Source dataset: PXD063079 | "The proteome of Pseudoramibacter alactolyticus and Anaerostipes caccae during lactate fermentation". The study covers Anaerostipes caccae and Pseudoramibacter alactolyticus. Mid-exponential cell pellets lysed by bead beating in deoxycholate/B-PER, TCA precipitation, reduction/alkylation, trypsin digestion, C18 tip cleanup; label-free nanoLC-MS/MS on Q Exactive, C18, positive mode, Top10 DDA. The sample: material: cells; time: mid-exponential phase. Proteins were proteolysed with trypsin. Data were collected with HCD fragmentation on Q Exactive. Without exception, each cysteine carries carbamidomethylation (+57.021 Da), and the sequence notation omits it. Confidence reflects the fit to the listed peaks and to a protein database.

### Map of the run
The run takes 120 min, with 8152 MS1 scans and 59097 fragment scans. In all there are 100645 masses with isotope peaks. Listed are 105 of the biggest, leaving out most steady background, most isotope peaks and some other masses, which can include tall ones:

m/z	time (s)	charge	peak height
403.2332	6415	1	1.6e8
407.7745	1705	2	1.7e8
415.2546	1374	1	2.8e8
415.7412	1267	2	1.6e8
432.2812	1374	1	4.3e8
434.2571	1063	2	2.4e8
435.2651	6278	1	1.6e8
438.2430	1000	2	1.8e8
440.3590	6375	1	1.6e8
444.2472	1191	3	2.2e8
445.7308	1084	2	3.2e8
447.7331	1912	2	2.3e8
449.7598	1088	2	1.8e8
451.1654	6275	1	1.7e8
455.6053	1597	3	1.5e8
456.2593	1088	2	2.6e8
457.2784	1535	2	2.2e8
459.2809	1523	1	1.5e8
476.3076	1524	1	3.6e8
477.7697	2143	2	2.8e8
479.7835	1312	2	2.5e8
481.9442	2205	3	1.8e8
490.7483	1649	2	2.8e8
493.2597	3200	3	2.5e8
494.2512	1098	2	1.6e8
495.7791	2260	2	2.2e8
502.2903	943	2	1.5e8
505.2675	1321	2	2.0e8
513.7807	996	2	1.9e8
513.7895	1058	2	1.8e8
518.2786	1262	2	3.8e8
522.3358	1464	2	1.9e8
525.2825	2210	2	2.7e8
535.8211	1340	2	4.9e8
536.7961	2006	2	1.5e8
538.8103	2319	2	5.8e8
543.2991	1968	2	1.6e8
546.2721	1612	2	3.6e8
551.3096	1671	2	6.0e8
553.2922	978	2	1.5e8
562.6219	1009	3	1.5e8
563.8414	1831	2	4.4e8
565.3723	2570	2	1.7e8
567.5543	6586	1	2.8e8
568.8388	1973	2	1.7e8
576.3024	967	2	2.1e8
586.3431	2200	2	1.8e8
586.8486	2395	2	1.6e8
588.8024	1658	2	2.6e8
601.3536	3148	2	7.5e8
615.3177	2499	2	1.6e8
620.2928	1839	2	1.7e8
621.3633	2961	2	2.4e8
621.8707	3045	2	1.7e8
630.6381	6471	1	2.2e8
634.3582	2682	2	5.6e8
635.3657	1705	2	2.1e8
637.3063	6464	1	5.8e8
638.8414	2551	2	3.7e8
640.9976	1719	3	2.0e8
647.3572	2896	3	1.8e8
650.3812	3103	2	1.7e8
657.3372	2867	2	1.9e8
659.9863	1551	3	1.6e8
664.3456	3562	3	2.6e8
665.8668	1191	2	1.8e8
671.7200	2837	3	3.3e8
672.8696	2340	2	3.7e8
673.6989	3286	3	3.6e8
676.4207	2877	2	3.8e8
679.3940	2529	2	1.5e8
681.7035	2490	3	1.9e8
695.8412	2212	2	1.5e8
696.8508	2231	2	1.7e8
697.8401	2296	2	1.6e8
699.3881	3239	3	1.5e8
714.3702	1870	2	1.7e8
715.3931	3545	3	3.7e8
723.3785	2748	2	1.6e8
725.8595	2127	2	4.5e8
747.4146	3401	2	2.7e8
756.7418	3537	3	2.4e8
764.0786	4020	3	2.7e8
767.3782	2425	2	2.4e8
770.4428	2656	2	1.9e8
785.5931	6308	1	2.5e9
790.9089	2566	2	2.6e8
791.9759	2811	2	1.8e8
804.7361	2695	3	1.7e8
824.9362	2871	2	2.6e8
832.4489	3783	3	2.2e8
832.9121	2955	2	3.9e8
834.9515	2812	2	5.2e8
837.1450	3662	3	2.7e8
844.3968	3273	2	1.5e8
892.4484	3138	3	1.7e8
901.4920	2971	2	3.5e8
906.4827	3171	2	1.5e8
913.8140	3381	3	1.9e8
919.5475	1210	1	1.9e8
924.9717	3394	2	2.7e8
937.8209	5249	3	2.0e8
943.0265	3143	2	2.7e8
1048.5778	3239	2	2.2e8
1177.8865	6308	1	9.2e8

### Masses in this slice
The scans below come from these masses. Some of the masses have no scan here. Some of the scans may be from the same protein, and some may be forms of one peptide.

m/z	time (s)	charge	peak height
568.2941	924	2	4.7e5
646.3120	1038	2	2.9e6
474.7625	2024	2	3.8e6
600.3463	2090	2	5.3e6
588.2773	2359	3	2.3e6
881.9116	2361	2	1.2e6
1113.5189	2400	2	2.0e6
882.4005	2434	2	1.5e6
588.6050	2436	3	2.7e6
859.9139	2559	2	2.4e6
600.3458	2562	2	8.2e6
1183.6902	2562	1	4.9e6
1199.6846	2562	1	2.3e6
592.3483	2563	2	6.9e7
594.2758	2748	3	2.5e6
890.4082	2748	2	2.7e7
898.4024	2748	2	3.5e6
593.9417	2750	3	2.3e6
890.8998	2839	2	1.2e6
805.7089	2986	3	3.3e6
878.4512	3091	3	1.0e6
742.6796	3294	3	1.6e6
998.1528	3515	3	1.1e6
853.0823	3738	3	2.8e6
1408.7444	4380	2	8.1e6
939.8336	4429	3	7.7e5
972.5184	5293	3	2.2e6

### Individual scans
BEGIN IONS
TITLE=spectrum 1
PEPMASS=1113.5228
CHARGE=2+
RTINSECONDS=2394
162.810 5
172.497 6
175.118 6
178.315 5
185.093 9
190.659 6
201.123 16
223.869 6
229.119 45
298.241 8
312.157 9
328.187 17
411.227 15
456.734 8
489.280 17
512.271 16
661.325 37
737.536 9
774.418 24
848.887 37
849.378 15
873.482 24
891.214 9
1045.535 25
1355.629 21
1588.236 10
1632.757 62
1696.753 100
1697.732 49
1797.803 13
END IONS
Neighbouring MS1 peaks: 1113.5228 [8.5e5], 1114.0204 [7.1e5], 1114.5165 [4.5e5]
Peptide call: VEVTTPEDYM[Oxidation]GDVIGDINSR
ID confidence: 0.99
Protein: Elongation factor G (fusA, B0MHE9, Anaerostipes caccae)
Peaks accounted for: y1 175.118; a2 201.123; b2 229.119; b3 328.187; b4-H2O 411.227; y4 489.280; b5-H2O 512.271; y6 661.325; y7 774.418; y15²⁺ 848.887; y8 873.482; y10 1045.535; y12 1355.629; y15-CH4SO 1632.757; y15 1696.753; y16 1797.803

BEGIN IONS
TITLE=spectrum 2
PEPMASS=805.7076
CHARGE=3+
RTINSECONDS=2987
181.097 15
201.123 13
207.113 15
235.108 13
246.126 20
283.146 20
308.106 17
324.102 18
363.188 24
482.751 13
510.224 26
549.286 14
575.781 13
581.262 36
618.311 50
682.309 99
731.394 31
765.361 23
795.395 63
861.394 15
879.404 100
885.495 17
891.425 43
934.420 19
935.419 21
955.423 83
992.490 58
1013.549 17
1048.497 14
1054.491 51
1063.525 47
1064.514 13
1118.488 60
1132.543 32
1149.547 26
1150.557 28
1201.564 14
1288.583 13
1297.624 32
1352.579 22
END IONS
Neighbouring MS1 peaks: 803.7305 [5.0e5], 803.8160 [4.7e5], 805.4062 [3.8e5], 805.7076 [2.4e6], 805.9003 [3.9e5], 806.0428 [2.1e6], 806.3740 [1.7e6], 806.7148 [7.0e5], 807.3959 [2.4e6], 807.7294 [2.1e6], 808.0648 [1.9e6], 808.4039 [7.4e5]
Peptide call: none found

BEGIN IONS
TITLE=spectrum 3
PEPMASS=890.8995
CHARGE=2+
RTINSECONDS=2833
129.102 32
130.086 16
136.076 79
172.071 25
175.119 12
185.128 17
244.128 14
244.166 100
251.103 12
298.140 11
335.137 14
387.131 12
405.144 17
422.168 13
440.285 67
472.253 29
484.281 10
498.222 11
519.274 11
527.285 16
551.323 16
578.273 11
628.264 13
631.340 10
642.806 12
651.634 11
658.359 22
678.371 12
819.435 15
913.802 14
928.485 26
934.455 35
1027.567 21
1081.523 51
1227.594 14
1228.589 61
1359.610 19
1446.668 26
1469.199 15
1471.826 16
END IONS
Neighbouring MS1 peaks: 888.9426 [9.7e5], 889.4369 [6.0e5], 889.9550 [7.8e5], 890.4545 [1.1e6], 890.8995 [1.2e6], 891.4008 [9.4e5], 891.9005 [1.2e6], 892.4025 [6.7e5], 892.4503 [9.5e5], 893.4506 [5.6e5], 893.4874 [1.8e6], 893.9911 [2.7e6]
Peptide call: GNYSMFFN[Deamidated]SYEPVPK
ID confidence: 0.99
Protein: Elongation factor G (fusA, B0MHE9, Anaerostipes caccae)
Peaks accounted for: y1-H2O 129.102; y1-NH3 130.086; Imm-Y 136.076; b2 172.071; y2 244.166; YS internal 251.103; b3 335.137; b4-NH3 405.144; b4 422.168; y4 440.285; y5-H2O 551.323; y7 819.435; y8 934.455; y9 1081.523; y10 1228.589; y12 1446.668

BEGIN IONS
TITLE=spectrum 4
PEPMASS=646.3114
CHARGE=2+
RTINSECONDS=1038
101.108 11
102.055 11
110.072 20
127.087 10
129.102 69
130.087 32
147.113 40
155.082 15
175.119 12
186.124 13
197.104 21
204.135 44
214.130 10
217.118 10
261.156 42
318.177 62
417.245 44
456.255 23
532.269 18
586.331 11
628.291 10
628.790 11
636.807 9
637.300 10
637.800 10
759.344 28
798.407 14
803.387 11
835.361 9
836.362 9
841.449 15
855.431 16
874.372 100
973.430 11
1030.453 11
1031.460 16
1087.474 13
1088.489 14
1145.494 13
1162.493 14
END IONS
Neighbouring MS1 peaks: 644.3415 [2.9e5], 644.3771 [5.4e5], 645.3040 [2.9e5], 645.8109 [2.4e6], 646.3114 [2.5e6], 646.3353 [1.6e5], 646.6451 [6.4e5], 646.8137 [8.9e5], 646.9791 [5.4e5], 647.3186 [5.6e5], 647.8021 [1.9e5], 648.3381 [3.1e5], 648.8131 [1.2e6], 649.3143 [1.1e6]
Peptide call: GRIEGMDDVGGGK at M+1
ID confidence: 0.99
Protein: Elongation factor G (fusA, B0MHE9, Anaerostipes caccae)
Peaks accounted for: Imm-K 101.108; Imm-E 102.055; y1-H2O 129.102; y1-NH3 130.087; y1 147.113; y2-H2O 186.124; b2-NH3 197.104; y2 204.135; b2 214.130; y3 261.156; y4 318.177; y5 417.245; b4 456.255; y6 532.269; precursor-H2O²⁺ 636.807; precursor-NH3²⁺ 637.300; precursor-NH3²⁺ iso1 637.800; b7 759.344; y9 835.361; y9 iso1 836.362; b8 874.372; b9 973.430; b10 1030.453; b10 iso1 1031.460; b11 1087.474

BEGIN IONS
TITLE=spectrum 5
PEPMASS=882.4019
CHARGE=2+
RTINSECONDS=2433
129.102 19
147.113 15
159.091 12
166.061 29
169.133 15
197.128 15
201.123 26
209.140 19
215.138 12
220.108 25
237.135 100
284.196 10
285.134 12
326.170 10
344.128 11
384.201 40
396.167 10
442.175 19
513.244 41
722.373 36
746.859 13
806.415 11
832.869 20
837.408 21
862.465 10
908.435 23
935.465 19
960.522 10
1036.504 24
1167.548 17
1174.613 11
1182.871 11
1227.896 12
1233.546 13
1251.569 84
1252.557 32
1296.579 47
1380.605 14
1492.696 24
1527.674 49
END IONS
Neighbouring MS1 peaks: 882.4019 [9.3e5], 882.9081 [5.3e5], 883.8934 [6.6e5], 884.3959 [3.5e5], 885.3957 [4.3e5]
Peptide call: VHFEPMDAN[Deamidated]GEELFK
ID confidence: 0.99
Protein: Elongation factor G (fusA, B0MHE9, Anaerostipes caccae)
Peaks accounted for: y1-H2O 129.102; y1 147.113; a2 209.140; b2 237.135; HF internal 285.134; PMD internal 344.128; b3 384.201; b4 513.244; y6 722.373; y14²⁺ 832.869; y7 837.408; y8 908.435; y11-H2O 1233.546; y11 1251.569; y12 1380.605; y13 1527.674

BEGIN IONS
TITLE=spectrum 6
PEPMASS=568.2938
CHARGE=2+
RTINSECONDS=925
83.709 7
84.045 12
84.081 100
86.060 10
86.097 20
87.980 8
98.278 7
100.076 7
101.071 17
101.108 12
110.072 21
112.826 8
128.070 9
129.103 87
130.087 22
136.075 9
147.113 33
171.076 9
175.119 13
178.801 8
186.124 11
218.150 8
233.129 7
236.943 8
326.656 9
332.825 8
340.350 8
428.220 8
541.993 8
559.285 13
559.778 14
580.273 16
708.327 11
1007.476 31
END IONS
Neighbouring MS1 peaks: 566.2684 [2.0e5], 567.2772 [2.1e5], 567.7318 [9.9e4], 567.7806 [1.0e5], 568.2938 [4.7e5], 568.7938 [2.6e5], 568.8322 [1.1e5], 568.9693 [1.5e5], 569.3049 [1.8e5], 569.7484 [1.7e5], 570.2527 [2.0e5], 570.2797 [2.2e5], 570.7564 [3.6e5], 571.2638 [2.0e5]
Peptide call: KGELQGMSSAK
ID confidence: 0.99
Protein: Large ribosomal subunit assembly factor BipA (typA, B0M938, Anaerostipes caccae)
Peaks accounted for: Imm-E-H2O 84.045; Imm-K-NH3 84.081; Imm-L/I 86.097; Imm-Q 101.071; a1 101.108; y1-H2O 129.103; y1-NH3 130.087; y1 147.113; b2 186.124; y2 218.150; precursor-H2O²⁺ 559.285; precursor-NH3²⁺ 559.778; y6 580.273; y7 708.327; y10 1007.476

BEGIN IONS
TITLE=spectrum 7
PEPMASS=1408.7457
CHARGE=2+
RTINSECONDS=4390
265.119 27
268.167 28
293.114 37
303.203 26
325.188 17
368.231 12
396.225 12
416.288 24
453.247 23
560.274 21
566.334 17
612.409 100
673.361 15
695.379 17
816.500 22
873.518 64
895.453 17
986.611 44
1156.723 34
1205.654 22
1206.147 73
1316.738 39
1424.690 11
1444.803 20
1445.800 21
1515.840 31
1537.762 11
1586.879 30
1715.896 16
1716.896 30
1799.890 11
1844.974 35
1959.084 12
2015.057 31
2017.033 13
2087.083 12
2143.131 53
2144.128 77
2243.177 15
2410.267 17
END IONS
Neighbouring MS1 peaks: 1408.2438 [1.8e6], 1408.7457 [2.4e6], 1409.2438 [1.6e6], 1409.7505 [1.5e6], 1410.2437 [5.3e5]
Peptide call: EYIPAVGAGIEEAAQCGILGGFPVLGVK at M+1
ID confidence: 0.99
Protein: Elongation factor G (fusA, B0MHE9, Anaerostipes caccae)
Peaks accounted for: a2 265.119; PAV internal 268.167; b2 293.114; y3 303.203; PAVG internal 325.188; PAVGA internal 396.225; y4 416.288; PAVGAG internal 453.247; y6 612.409; b6 673.361; y8 816.500; y9 873.518; y10 986.611; y12 1156.723; y25²⁺ 1205.654; y25²⁺ iso1 1206.147; y13 1316.738; y14 1444.803; y14 iso1 1445.800; y15 1515.840; y16 1586.879; y17 1715.896; y17 iso1 1716.896; y18 1844.974; y20 2015.057; y22 2143.131; y22 iso1 2144.128; y25 2410.267

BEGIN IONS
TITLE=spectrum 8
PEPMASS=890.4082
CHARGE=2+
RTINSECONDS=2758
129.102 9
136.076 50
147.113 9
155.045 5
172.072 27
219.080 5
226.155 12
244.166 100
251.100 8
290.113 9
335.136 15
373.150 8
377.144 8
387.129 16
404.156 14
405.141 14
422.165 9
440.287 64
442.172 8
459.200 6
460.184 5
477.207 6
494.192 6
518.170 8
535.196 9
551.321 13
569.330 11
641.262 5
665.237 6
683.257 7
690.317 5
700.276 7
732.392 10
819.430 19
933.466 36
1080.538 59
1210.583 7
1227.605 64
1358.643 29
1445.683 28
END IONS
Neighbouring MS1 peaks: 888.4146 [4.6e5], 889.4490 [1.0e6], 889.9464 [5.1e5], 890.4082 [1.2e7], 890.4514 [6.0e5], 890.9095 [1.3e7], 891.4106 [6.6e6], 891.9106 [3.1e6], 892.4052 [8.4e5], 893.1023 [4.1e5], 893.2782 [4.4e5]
Relative to scan 3, the neutral mass is about 0.98 Da lighter. Recurring here: scan 3's b2, b3, b4, y2, y4 and y7. Moved by the same mass: scan 3's y8 to 933.466, y9 to 1080.538, y10 to 1227.605, y12 to 1445.683.
Peptide call: GNYSMFFNSYEPVPK
ID confidence: 0.99
Protein: Elongation factor G (fusA, B0MHE9, Anaerostipes caccae)
Peaks accounted for: y1-H2O 129.102; Imm-Y 136.076; y1 147.113; b2-NH3 155.045; b2 172.072; SM internal 219.080; y2-H2O 226.155; y2 244.166; b3 335.136; b4-H2O 404.156; b4-NH3 405.141; b4 422.165; y4 440.287; NSYE internal 494.192; b5-H2O 535.196; y5-H2O 551.321; y5 569.330; b6-NH3 683.257; b6 700.276; y6 732.392; y7 819.430; y8 933.466; y9 1080.538; y10-NH3 1210.583; y10 1227.605; y11 1358.643; y12 1445.683

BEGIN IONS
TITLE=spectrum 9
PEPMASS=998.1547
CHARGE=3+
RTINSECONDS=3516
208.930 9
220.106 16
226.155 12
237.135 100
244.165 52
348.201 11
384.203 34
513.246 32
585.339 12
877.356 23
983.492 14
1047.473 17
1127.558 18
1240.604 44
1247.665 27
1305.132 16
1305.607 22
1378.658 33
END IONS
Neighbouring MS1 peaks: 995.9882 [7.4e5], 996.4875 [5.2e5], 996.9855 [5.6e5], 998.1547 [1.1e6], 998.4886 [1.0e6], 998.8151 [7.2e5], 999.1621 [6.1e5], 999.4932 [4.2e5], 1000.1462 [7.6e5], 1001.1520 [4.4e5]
Peptide call: VHFEPMDAN[Deamidated]GEELFKFESTVVGGNIPK
ID confidence: 0.50
Close rivals: anything else - 0.50
Protein: Elongation factor G (fusA, B0MHE9, Anaerostipes caccae), if the peptide is right
Peaks accounted for: y2-H2O 226.155; b2 237.135; y2 244.165; b3 384.203; b4 513.246; y6 585.339; y23²⁺ 1240.604; y12 1247.665; y24²⁺ 1305.132; y25²⁺ 1378.658

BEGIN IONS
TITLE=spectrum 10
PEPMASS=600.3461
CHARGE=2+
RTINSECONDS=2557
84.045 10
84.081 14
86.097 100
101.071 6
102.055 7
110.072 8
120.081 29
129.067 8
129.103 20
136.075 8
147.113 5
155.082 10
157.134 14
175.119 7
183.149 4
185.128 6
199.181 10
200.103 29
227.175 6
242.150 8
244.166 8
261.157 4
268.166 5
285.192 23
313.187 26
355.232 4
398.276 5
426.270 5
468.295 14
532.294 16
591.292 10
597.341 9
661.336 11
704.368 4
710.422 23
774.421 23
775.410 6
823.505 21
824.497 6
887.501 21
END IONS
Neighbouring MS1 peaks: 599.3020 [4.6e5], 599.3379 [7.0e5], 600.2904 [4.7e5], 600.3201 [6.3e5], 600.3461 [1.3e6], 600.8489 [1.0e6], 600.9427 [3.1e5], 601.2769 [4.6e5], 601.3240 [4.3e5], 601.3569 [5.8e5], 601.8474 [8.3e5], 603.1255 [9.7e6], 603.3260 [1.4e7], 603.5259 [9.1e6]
Peptide call: AGAIILEPIM[Oxidation]R
ID confidence: 0.99
Protein: Elongation factor G (fusA, B0MHE9, Anaerostipes caccae)
Peaks accounted for: Imm-E-H2O 84.045; Imm-L/I 86.097; a2 101.071; Imm-E 102.055; b2 129.067; AI-CO internal 157.134; y1 175.119; AI internal 185.128; II-CO internal 199.181; b3 200.103; II internal 227.175; GAI internal 242.150; a4 285.192; b4 313.187; GAII internal 355.232; a5 398.276; b5 426.270; y4-CH4SO 468.295; y4 532.294; y5 661.336; y6-CH4SO 710.422; y6 774.421; y7-CH4SO 823.505; y7 887.501

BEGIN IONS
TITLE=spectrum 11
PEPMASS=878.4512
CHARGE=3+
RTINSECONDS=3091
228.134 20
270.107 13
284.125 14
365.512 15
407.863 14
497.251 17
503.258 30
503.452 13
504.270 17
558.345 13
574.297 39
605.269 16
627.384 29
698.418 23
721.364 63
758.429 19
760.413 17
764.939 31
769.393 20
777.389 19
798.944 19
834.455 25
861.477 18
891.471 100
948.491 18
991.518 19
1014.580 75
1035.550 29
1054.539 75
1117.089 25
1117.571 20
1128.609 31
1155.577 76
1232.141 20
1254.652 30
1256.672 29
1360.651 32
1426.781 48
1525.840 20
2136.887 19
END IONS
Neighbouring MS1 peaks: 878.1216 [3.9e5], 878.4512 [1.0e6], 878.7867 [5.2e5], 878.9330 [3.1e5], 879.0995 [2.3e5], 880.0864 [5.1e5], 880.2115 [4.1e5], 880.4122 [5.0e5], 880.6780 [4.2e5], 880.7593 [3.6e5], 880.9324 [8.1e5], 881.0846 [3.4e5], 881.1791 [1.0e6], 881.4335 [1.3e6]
Peptide call: KQGSLIAYETGETVTYGLFAAQER at M+1
ID confidence: 0.90
Protein: Large ribosomal subunit assembly factor BipA (typA, B0M938, Anaerostipes caccae)
Peaks accounted for: y4 503.258; y5 574.297; b6 627.384; b7 698.418; y6 721.364; y7 834.455; b8 861.477; y8 891.471; y9 1054.539; y10 1155.577; y11 1254.652

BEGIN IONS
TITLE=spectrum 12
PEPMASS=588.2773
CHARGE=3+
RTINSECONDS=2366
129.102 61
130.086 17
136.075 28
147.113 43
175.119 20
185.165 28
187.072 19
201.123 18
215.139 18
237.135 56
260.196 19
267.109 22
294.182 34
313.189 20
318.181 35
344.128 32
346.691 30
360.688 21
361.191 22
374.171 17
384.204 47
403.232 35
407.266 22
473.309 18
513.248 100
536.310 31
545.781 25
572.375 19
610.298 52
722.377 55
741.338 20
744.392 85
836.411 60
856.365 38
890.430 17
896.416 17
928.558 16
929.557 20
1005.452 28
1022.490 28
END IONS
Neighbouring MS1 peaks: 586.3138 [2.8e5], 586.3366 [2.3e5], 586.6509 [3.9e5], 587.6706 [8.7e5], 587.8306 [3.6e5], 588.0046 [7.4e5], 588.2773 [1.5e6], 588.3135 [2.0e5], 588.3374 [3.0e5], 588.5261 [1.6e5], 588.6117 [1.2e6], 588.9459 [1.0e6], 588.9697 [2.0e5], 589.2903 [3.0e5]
Compared with scan 5, this peptide measures about 0.98 Da lighter. The peaks in common include scan 5's b2, b3, b4, y1 and y6. Shifted by that mass: that scan's y7 to 836.411.
Peptide call: VHFEPMDANGEELFK
ID confidence: 0.99
Protein: Elongation factor G (fusA, B0MHE9, Anaerostipes caccae)
Peaks accounted for: y1-H2O 129.102; y1-NH3 130.086; y1 147.113; DA internal 187.072; b2 237.135; y2 294.182; PMD internal 344.128; FEP internal 374.171; b3 384.204; y3 407.266; b4 513.248; y4 536.310; b5 610.298; y6 722.377; b6 741.338; y7 836.411; b7 856.365; y8-NH3 890.430; y9-NH3 1005.452; y9 1022.490

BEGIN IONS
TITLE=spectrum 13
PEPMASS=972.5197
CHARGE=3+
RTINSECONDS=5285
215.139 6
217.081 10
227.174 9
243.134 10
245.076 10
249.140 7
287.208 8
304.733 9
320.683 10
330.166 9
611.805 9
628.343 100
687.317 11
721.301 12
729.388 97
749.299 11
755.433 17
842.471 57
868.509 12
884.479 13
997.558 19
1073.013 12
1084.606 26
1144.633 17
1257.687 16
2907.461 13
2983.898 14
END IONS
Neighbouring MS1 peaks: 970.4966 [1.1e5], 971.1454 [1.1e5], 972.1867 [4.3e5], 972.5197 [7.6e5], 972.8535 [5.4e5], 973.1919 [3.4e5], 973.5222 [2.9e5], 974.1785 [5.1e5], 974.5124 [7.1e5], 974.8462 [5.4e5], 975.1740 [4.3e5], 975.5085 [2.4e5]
Peptide call: ILSLEQALEFIDTDELLEITPENIR at M+1
ID confidence: 0.90
Protein: Large ribosomal subunit assembly factor BipA (typA, B0M938, Anaerostipes caccae)
Peaks accounted for: IT internal 215.139; DT internal 217.081; b2 227.174; LE internal 243.134; DE internal 245.076; SLE internal 330.166; y5 628.343; y6 729.388; b7 755.433; y7 842.471; b8 868.509; b9 997.558; y9 1084.606; b10 1144.633; b11 1257.687

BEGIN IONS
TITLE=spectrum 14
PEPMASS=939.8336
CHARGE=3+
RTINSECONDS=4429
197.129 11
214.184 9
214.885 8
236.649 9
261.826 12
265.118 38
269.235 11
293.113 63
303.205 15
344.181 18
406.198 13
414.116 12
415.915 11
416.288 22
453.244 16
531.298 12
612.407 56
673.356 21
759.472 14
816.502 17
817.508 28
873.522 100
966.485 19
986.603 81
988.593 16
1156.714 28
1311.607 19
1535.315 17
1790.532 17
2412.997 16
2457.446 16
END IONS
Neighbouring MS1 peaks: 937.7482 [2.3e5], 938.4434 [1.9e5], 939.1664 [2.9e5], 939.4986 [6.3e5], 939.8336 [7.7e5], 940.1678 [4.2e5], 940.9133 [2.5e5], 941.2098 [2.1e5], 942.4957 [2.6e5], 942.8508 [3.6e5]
Peptide call: EYIPAVGAGIEEAAQCGILGGFPVLGVK at M+2
ID confidence: 0.90
Protein: Elongation factor G (fusA, B0MHE9, Anaerostipes caccae)
Peaks accounted for: PV internal 197.129; a2 265.118; b2 293.113; y3 303.205; b3 406.198; y4 416.288; PAVGAG internal 453.244; y6 612.407; b6 673.356; y7 759.472; y8 816.502; y8 iso1 817.508; y9 873.522; y10 986.603; y12 1156.714

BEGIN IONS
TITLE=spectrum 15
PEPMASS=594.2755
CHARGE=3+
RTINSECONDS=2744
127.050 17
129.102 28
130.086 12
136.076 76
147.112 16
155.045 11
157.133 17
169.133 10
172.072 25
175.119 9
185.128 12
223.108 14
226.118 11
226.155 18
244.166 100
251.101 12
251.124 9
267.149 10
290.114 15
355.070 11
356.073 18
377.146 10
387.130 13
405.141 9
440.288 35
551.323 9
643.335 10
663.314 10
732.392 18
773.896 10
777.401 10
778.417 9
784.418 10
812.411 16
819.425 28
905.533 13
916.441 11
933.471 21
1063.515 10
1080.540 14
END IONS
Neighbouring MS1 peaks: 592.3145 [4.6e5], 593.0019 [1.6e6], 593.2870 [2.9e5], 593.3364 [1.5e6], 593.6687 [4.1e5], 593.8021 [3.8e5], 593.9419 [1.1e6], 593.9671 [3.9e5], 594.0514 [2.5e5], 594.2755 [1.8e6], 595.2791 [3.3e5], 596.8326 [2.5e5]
Peptide call: GNYSMFFNSYEPVPK at M+1
ID confidence: 0.99
Protein: Elongation factor G (fusA, B0MHE9, Anaerostipes caccae)
Peaks accounted for: y1-H2O 129.102; y1-NH3 130.086; Imm-Y 136.076; y1 147.112; b2-NH3 155.045; b2 172.072; YS-CO internal 223.108; y2-H2O 226.155; y2 244.166; YS internal 251.101; b4-NH3 405.141; y4 440.288; y5-H2O 551.323; y6 732.392; y7 819.425; y8-NH3 916.441; y8 933.471; y9-NH3 1063.515; y9 1080.540

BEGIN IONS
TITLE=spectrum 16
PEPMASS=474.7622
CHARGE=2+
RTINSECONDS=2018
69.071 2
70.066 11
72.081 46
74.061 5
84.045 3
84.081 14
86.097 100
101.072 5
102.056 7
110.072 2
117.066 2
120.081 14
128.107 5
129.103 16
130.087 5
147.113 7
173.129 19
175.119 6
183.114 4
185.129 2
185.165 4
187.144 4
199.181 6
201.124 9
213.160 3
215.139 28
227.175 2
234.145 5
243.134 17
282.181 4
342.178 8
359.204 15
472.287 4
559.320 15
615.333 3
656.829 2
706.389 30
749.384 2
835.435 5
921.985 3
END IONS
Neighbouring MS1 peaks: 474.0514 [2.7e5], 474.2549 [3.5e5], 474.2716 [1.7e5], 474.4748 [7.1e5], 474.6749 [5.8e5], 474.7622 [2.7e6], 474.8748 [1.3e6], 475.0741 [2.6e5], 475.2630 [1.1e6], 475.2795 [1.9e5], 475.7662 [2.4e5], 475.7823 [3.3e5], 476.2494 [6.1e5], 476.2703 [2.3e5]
Peptide call: LEFSIPSR
ID confidence: 0.99
Protein: Large ribosomal subunit assembly factor BipA (typA, B0M938, Anaerostipes caccae)
Peaks accounted for: Imm-P 70.066; Imm-E-H2O 84.045; Imm-L/I 86.097; Imm-E 102.056; Imm-F 120.081; SI-CO internal 173.129; y1 175.119; SI-H2O internal 183.114; SI internal 201.124; a2 215.139; b2 243.134; y3-NH3 342.178; y3 359.204; y4 472.287; y5 559.320; y6 706.389; y7 835.435

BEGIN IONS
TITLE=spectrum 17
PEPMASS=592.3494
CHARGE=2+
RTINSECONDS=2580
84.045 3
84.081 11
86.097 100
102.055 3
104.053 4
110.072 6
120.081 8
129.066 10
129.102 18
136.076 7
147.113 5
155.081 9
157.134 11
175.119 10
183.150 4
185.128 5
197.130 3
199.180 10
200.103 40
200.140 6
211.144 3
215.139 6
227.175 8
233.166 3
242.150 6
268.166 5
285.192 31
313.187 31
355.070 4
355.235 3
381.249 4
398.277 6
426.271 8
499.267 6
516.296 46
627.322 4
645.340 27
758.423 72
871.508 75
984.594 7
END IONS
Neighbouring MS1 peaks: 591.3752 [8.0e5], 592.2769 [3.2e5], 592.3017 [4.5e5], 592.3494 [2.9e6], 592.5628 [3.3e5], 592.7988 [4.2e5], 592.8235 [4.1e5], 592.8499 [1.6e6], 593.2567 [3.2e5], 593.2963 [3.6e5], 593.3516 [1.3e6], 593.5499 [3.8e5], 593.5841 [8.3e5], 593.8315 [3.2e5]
Against scan 10, this peptide measures about 15.99 Da lighter. Recurring here: scan 10's b2, b3, b4, b5 and y1. Moved by the same mass: scan 10's y4 to 516.296, y5 to 645.340, y6 to 758.423, y7 to 871.508.
Peptide call: AGAIILEPIMR
ID confidence: 0.99
Protein: Elongation factor G (fusA, B0MHE9, Anaerostipes caccae)
Peaks accounted for: Imm-E-H2O 84.045; Imm-L/I 86.097; Imm-E 102.055; Imm-M 104.053; b2 129.066; AI-CO internal 157.134; y1 175.119; PI-CO internal 183.150; AI internal 185.128; II-CO internal 199.180; b3 200.103; PI internal 211.144; II internal 227.175; GAI internal 242.150; a4 285.192; b4 313.187; GAII internal 355.235; a5 398.277; b5 426.271; y4-NH3 499.267; y4 516.296; y5 645.340; y6 758.423; y7 871.508; y8 984.594

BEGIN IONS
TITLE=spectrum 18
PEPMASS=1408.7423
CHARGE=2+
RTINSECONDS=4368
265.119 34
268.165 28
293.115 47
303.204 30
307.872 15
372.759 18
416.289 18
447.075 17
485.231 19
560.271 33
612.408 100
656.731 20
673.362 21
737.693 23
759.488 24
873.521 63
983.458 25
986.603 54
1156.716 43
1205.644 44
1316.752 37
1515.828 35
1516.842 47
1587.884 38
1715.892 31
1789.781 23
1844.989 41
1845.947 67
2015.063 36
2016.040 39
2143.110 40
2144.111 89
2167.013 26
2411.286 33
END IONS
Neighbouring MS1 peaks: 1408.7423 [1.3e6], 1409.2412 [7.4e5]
Peptide call: EYIPAVGAGIEEAAQCGILGGFPVLGVK at M+1
ID confidence: 0.75
Close rivals: EYIPAVGAGIEEAAQ[Deamidated]CGILGGFPVLGVK - 0.25
Either deamidation, or the instrument picked a heavier isotope.
Protein: Elongation factor G (fusA, B0MHE9, Anaerostipes caccae)
Peaks accounted for (best match): a2 265.119; PAV internal 268.165; b2 293.115; y3 303.204; y4 416.289; b4-H2O 485.231; y6 612.408; b6 673.362; y7 759.488; y9 873.521; y10 986.603; y12 1156.716; y25²⁺ 1205.644; y13 1316.752; y15 1515.828; y15 iso1 1516.842; y17 1715.892; y18 1844.989; y20 2015.063; y22 2143.110; y22 iso1 2144.111

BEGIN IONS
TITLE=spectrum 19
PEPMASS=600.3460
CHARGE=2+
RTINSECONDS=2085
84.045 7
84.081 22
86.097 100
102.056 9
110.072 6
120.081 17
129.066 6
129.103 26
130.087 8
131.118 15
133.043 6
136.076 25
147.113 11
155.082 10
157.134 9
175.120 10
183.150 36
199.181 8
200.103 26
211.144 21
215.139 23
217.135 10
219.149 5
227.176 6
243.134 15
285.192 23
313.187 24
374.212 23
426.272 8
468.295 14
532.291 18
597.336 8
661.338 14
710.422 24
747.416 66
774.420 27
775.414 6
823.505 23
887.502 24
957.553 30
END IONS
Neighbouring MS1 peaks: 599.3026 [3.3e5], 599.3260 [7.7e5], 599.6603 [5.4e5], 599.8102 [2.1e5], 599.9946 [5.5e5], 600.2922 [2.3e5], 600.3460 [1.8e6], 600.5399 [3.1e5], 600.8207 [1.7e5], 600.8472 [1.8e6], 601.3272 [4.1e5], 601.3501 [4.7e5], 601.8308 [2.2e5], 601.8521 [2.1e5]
The same precursor as scan 10, but 8 min earlier. The peaks in common include that scan's b3, b4, b5, y1, y4, y5, y6 and y7.
Peptide call: AGAIILEPIM[Oxidation]R
ID confidence: 0.70
Close rivals: AGAIILEP[Oxidation]IMR - 0.05; anything else - 0.25
Too few site-determining ions to place the modification firmly.
Protein: Elongation factor G (fusA, B0MHE9, Anaerostipes caccae), if the peptide is right
Peaks accounted for (best match): Imm-E-H2O 84.045; Imm-L/I 86.097; Imm-E 102.056; b2 129.066; y1 175.120; b3 200.103; a4 285.192; b4 313.187; b5 426.272; y4-CH4SO 468.295; y4 532.291; y5-CH4SO 597.336; y5 661.338; y6-CH4SO 710.422; y6 774.420; y7-CH4SO 823.505; y7 887.502

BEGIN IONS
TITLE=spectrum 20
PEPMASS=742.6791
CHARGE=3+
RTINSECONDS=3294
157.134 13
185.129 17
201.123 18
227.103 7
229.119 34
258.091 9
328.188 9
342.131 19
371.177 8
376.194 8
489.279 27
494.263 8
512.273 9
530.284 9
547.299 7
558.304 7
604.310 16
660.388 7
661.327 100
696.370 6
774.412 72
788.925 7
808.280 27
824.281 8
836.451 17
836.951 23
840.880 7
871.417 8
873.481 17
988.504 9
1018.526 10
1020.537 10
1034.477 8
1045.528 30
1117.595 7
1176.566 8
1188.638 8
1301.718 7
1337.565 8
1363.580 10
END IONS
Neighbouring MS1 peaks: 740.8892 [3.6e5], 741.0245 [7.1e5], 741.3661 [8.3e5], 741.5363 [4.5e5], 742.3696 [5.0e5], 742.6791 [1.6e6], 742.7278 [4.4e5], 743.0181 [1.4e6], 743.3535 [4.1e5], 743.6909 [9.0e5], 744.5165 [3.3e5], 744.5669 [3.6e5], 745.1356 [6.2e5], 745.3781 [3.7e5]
The same neutral mass as scan 1, at another charge, but 15 min later. The peaks in common include scan 1's b2, b3, y4, y6, y7, y8 and y10.
Peptide call: VEVTTPEDYM[Oxidation]GDVIGDINSR
ID confidence: 0.99
Protein: Elongation factor G (fusA, B0MHE9, Anaerostipes caccae)
Peaks accounted for: a2 201.123; PE internal 227.103; b2 229.119; b3 328.188; PED internal 342.131; y3 376.194; y4 489.279; b5-H2O 512.273; b5 530.284; y5 604.310; y6 661.327; y7 774.412; b8 871.417; y8 873.481; y9 988.504; b9 1034.477; y10 1045.528

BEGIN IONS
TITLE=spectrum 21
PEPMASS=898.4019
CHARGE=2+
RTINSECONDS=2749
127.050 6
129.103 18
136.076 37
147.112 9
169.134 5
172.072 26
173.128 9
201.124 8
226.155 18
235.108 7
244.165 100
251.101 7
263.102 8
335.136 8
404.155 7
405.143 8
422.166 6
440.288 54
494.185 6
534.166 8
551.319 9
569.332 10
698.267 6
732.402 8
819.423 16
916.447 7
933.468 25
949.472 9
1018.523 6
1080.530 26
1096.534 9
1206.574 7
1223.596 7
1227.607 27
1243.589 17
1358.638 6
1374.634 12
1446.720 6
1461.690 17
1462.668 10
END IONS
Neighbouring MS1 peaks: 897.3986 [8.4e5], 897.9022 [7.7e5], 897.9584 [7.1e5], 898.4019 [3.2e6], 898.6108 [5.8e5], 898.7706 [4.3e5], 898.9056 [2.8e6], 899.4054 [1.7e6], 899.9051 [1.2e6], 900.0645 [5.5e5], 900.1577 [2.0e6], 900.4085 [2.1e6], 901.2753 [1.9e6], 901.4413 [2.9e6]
Relative to scan 8, the neutral mass is about 15.99 Da heavier. Shared peaks include that scan's y2, y4, y5, y6, y7, y8, y9 and y10. Moved by the same mass: scan 8's y11 to 1374.634, y12 to 1461.690.
Peptide call: GNYSM[Oxidation]FFNSYEPVPK
ID confidence: 0.99
Protein: Elongation factor G (fusA, B0MHE9, Anaerostipes caccae)
Peaks accounted for: y1-H2O 129.103; Imm-Y 136.076; y1 147.112; b2 172.072; y2-H2O 226.155; y2 244.165; YS internal 251.101; b3 335.136; b4-H2O 404.155; b4-NH3 405.143; b4 422.166; y4 440.288; NSYE internal 494.185; y5-H2O 551.319; y5 569.332; b6-H2O 698.267; y6 732.402; y7 819.423; y8-NH3 916.447; y8 933.468; y9 1080.530; y10 1227.607; y11 1374.634; y12 1461.690

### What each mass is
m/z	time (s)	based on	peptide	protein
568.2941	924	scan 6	KGELQGMSSAK	typA
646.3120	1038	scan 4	GRIEGMDDVGGGK at M+1	fusA
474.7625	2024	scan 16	LEFSIPSR	typA
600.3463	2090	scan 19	AGAIILEPIM[Oxidation]R (uncertain)	fusA, if the peptide is right
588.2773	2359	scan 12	VHFEPMDANGEELFK	fusA
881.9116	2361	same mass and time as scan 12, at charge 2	VHFEPMDANGEELFK	fusA
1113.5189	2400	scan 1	VEVTTPEDYM[Oxidation]GDVIGDINSR	fusA
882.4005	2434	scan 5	VHFEPMDAN[Deamidated]GEELFK	fusA
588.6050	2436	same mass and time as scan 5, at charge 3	VHFEPMDAN[Deamidated]GEELFK	fusA
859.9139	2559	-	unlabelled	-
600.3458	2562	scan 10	AGAIILEPIM[Oxidation]R	fusA
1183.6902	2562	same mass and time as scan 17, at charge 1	AGAIILEPIMR	fusA
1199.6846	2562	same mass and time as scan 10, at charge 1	AGAIILEPIM[Oxidation]R	fusA
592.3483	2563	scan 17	AGAIILEPIMR	fusA
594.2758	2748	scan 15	GNYSMFFNSYEPVPK at M+1	fusA
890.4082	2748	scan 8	GNYSMFFNSYEPVPK	fusA
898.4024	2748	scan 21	GNYSM[Oxidation]FFNSYEPVPK	fusA
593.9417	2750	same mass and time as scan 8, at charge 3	GNYSMFFNSYEPVPK	fusA
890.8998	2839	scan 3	GNYSMFFN[Deamidated]SYEPVPK	fusA
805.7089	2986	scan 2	unlabelled	-
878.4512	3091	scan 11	KQGSLIAYETGETVTYGLFAAQER at M+1	typA
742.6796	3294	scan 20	VEVTTPEDYM[Oxidation]GDVIGDINSR	fusA
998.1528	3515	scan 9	VHFEPMDAN[Deamidated]GEELFKFESTVVGGNIPK (only a guess)	fusA, if the peptide is right
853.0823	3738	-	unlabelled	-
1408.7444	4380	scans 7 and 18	EYIPAVGAGIEEAAQCGILGGFPVLGVK at M+1	fusA
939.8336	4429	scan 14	EYIPAVGAGIEEAAQCGILGGFPVLGVK at M+2	fusA
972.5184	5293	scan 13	ILSLEQALEFIDTDELLEITPENIR at M+1	typA

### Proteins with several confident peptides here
- Scans 1, 3, 4, 5, 7, 8, 10, 12, 14, 15, 17, 18, 20 and 21: 6 peptides of Elongation factor G (fusA, B0MHE9, Anaerostipes caccae). These scans cover residues 506-520, 533-560, 593-623, 625-637 and 663-677 of its 689 residues. Scans 9 and 19 may belong here too.
- Scans 6, 11, 13 and 16: 4 peptides of Large ribosomal subunit assembly factor BipA (typA, B0M938, Anaerostipes caccae). These scans cover residues 427-437, 443-450, 487-510 and 565-589 of its 608 residues.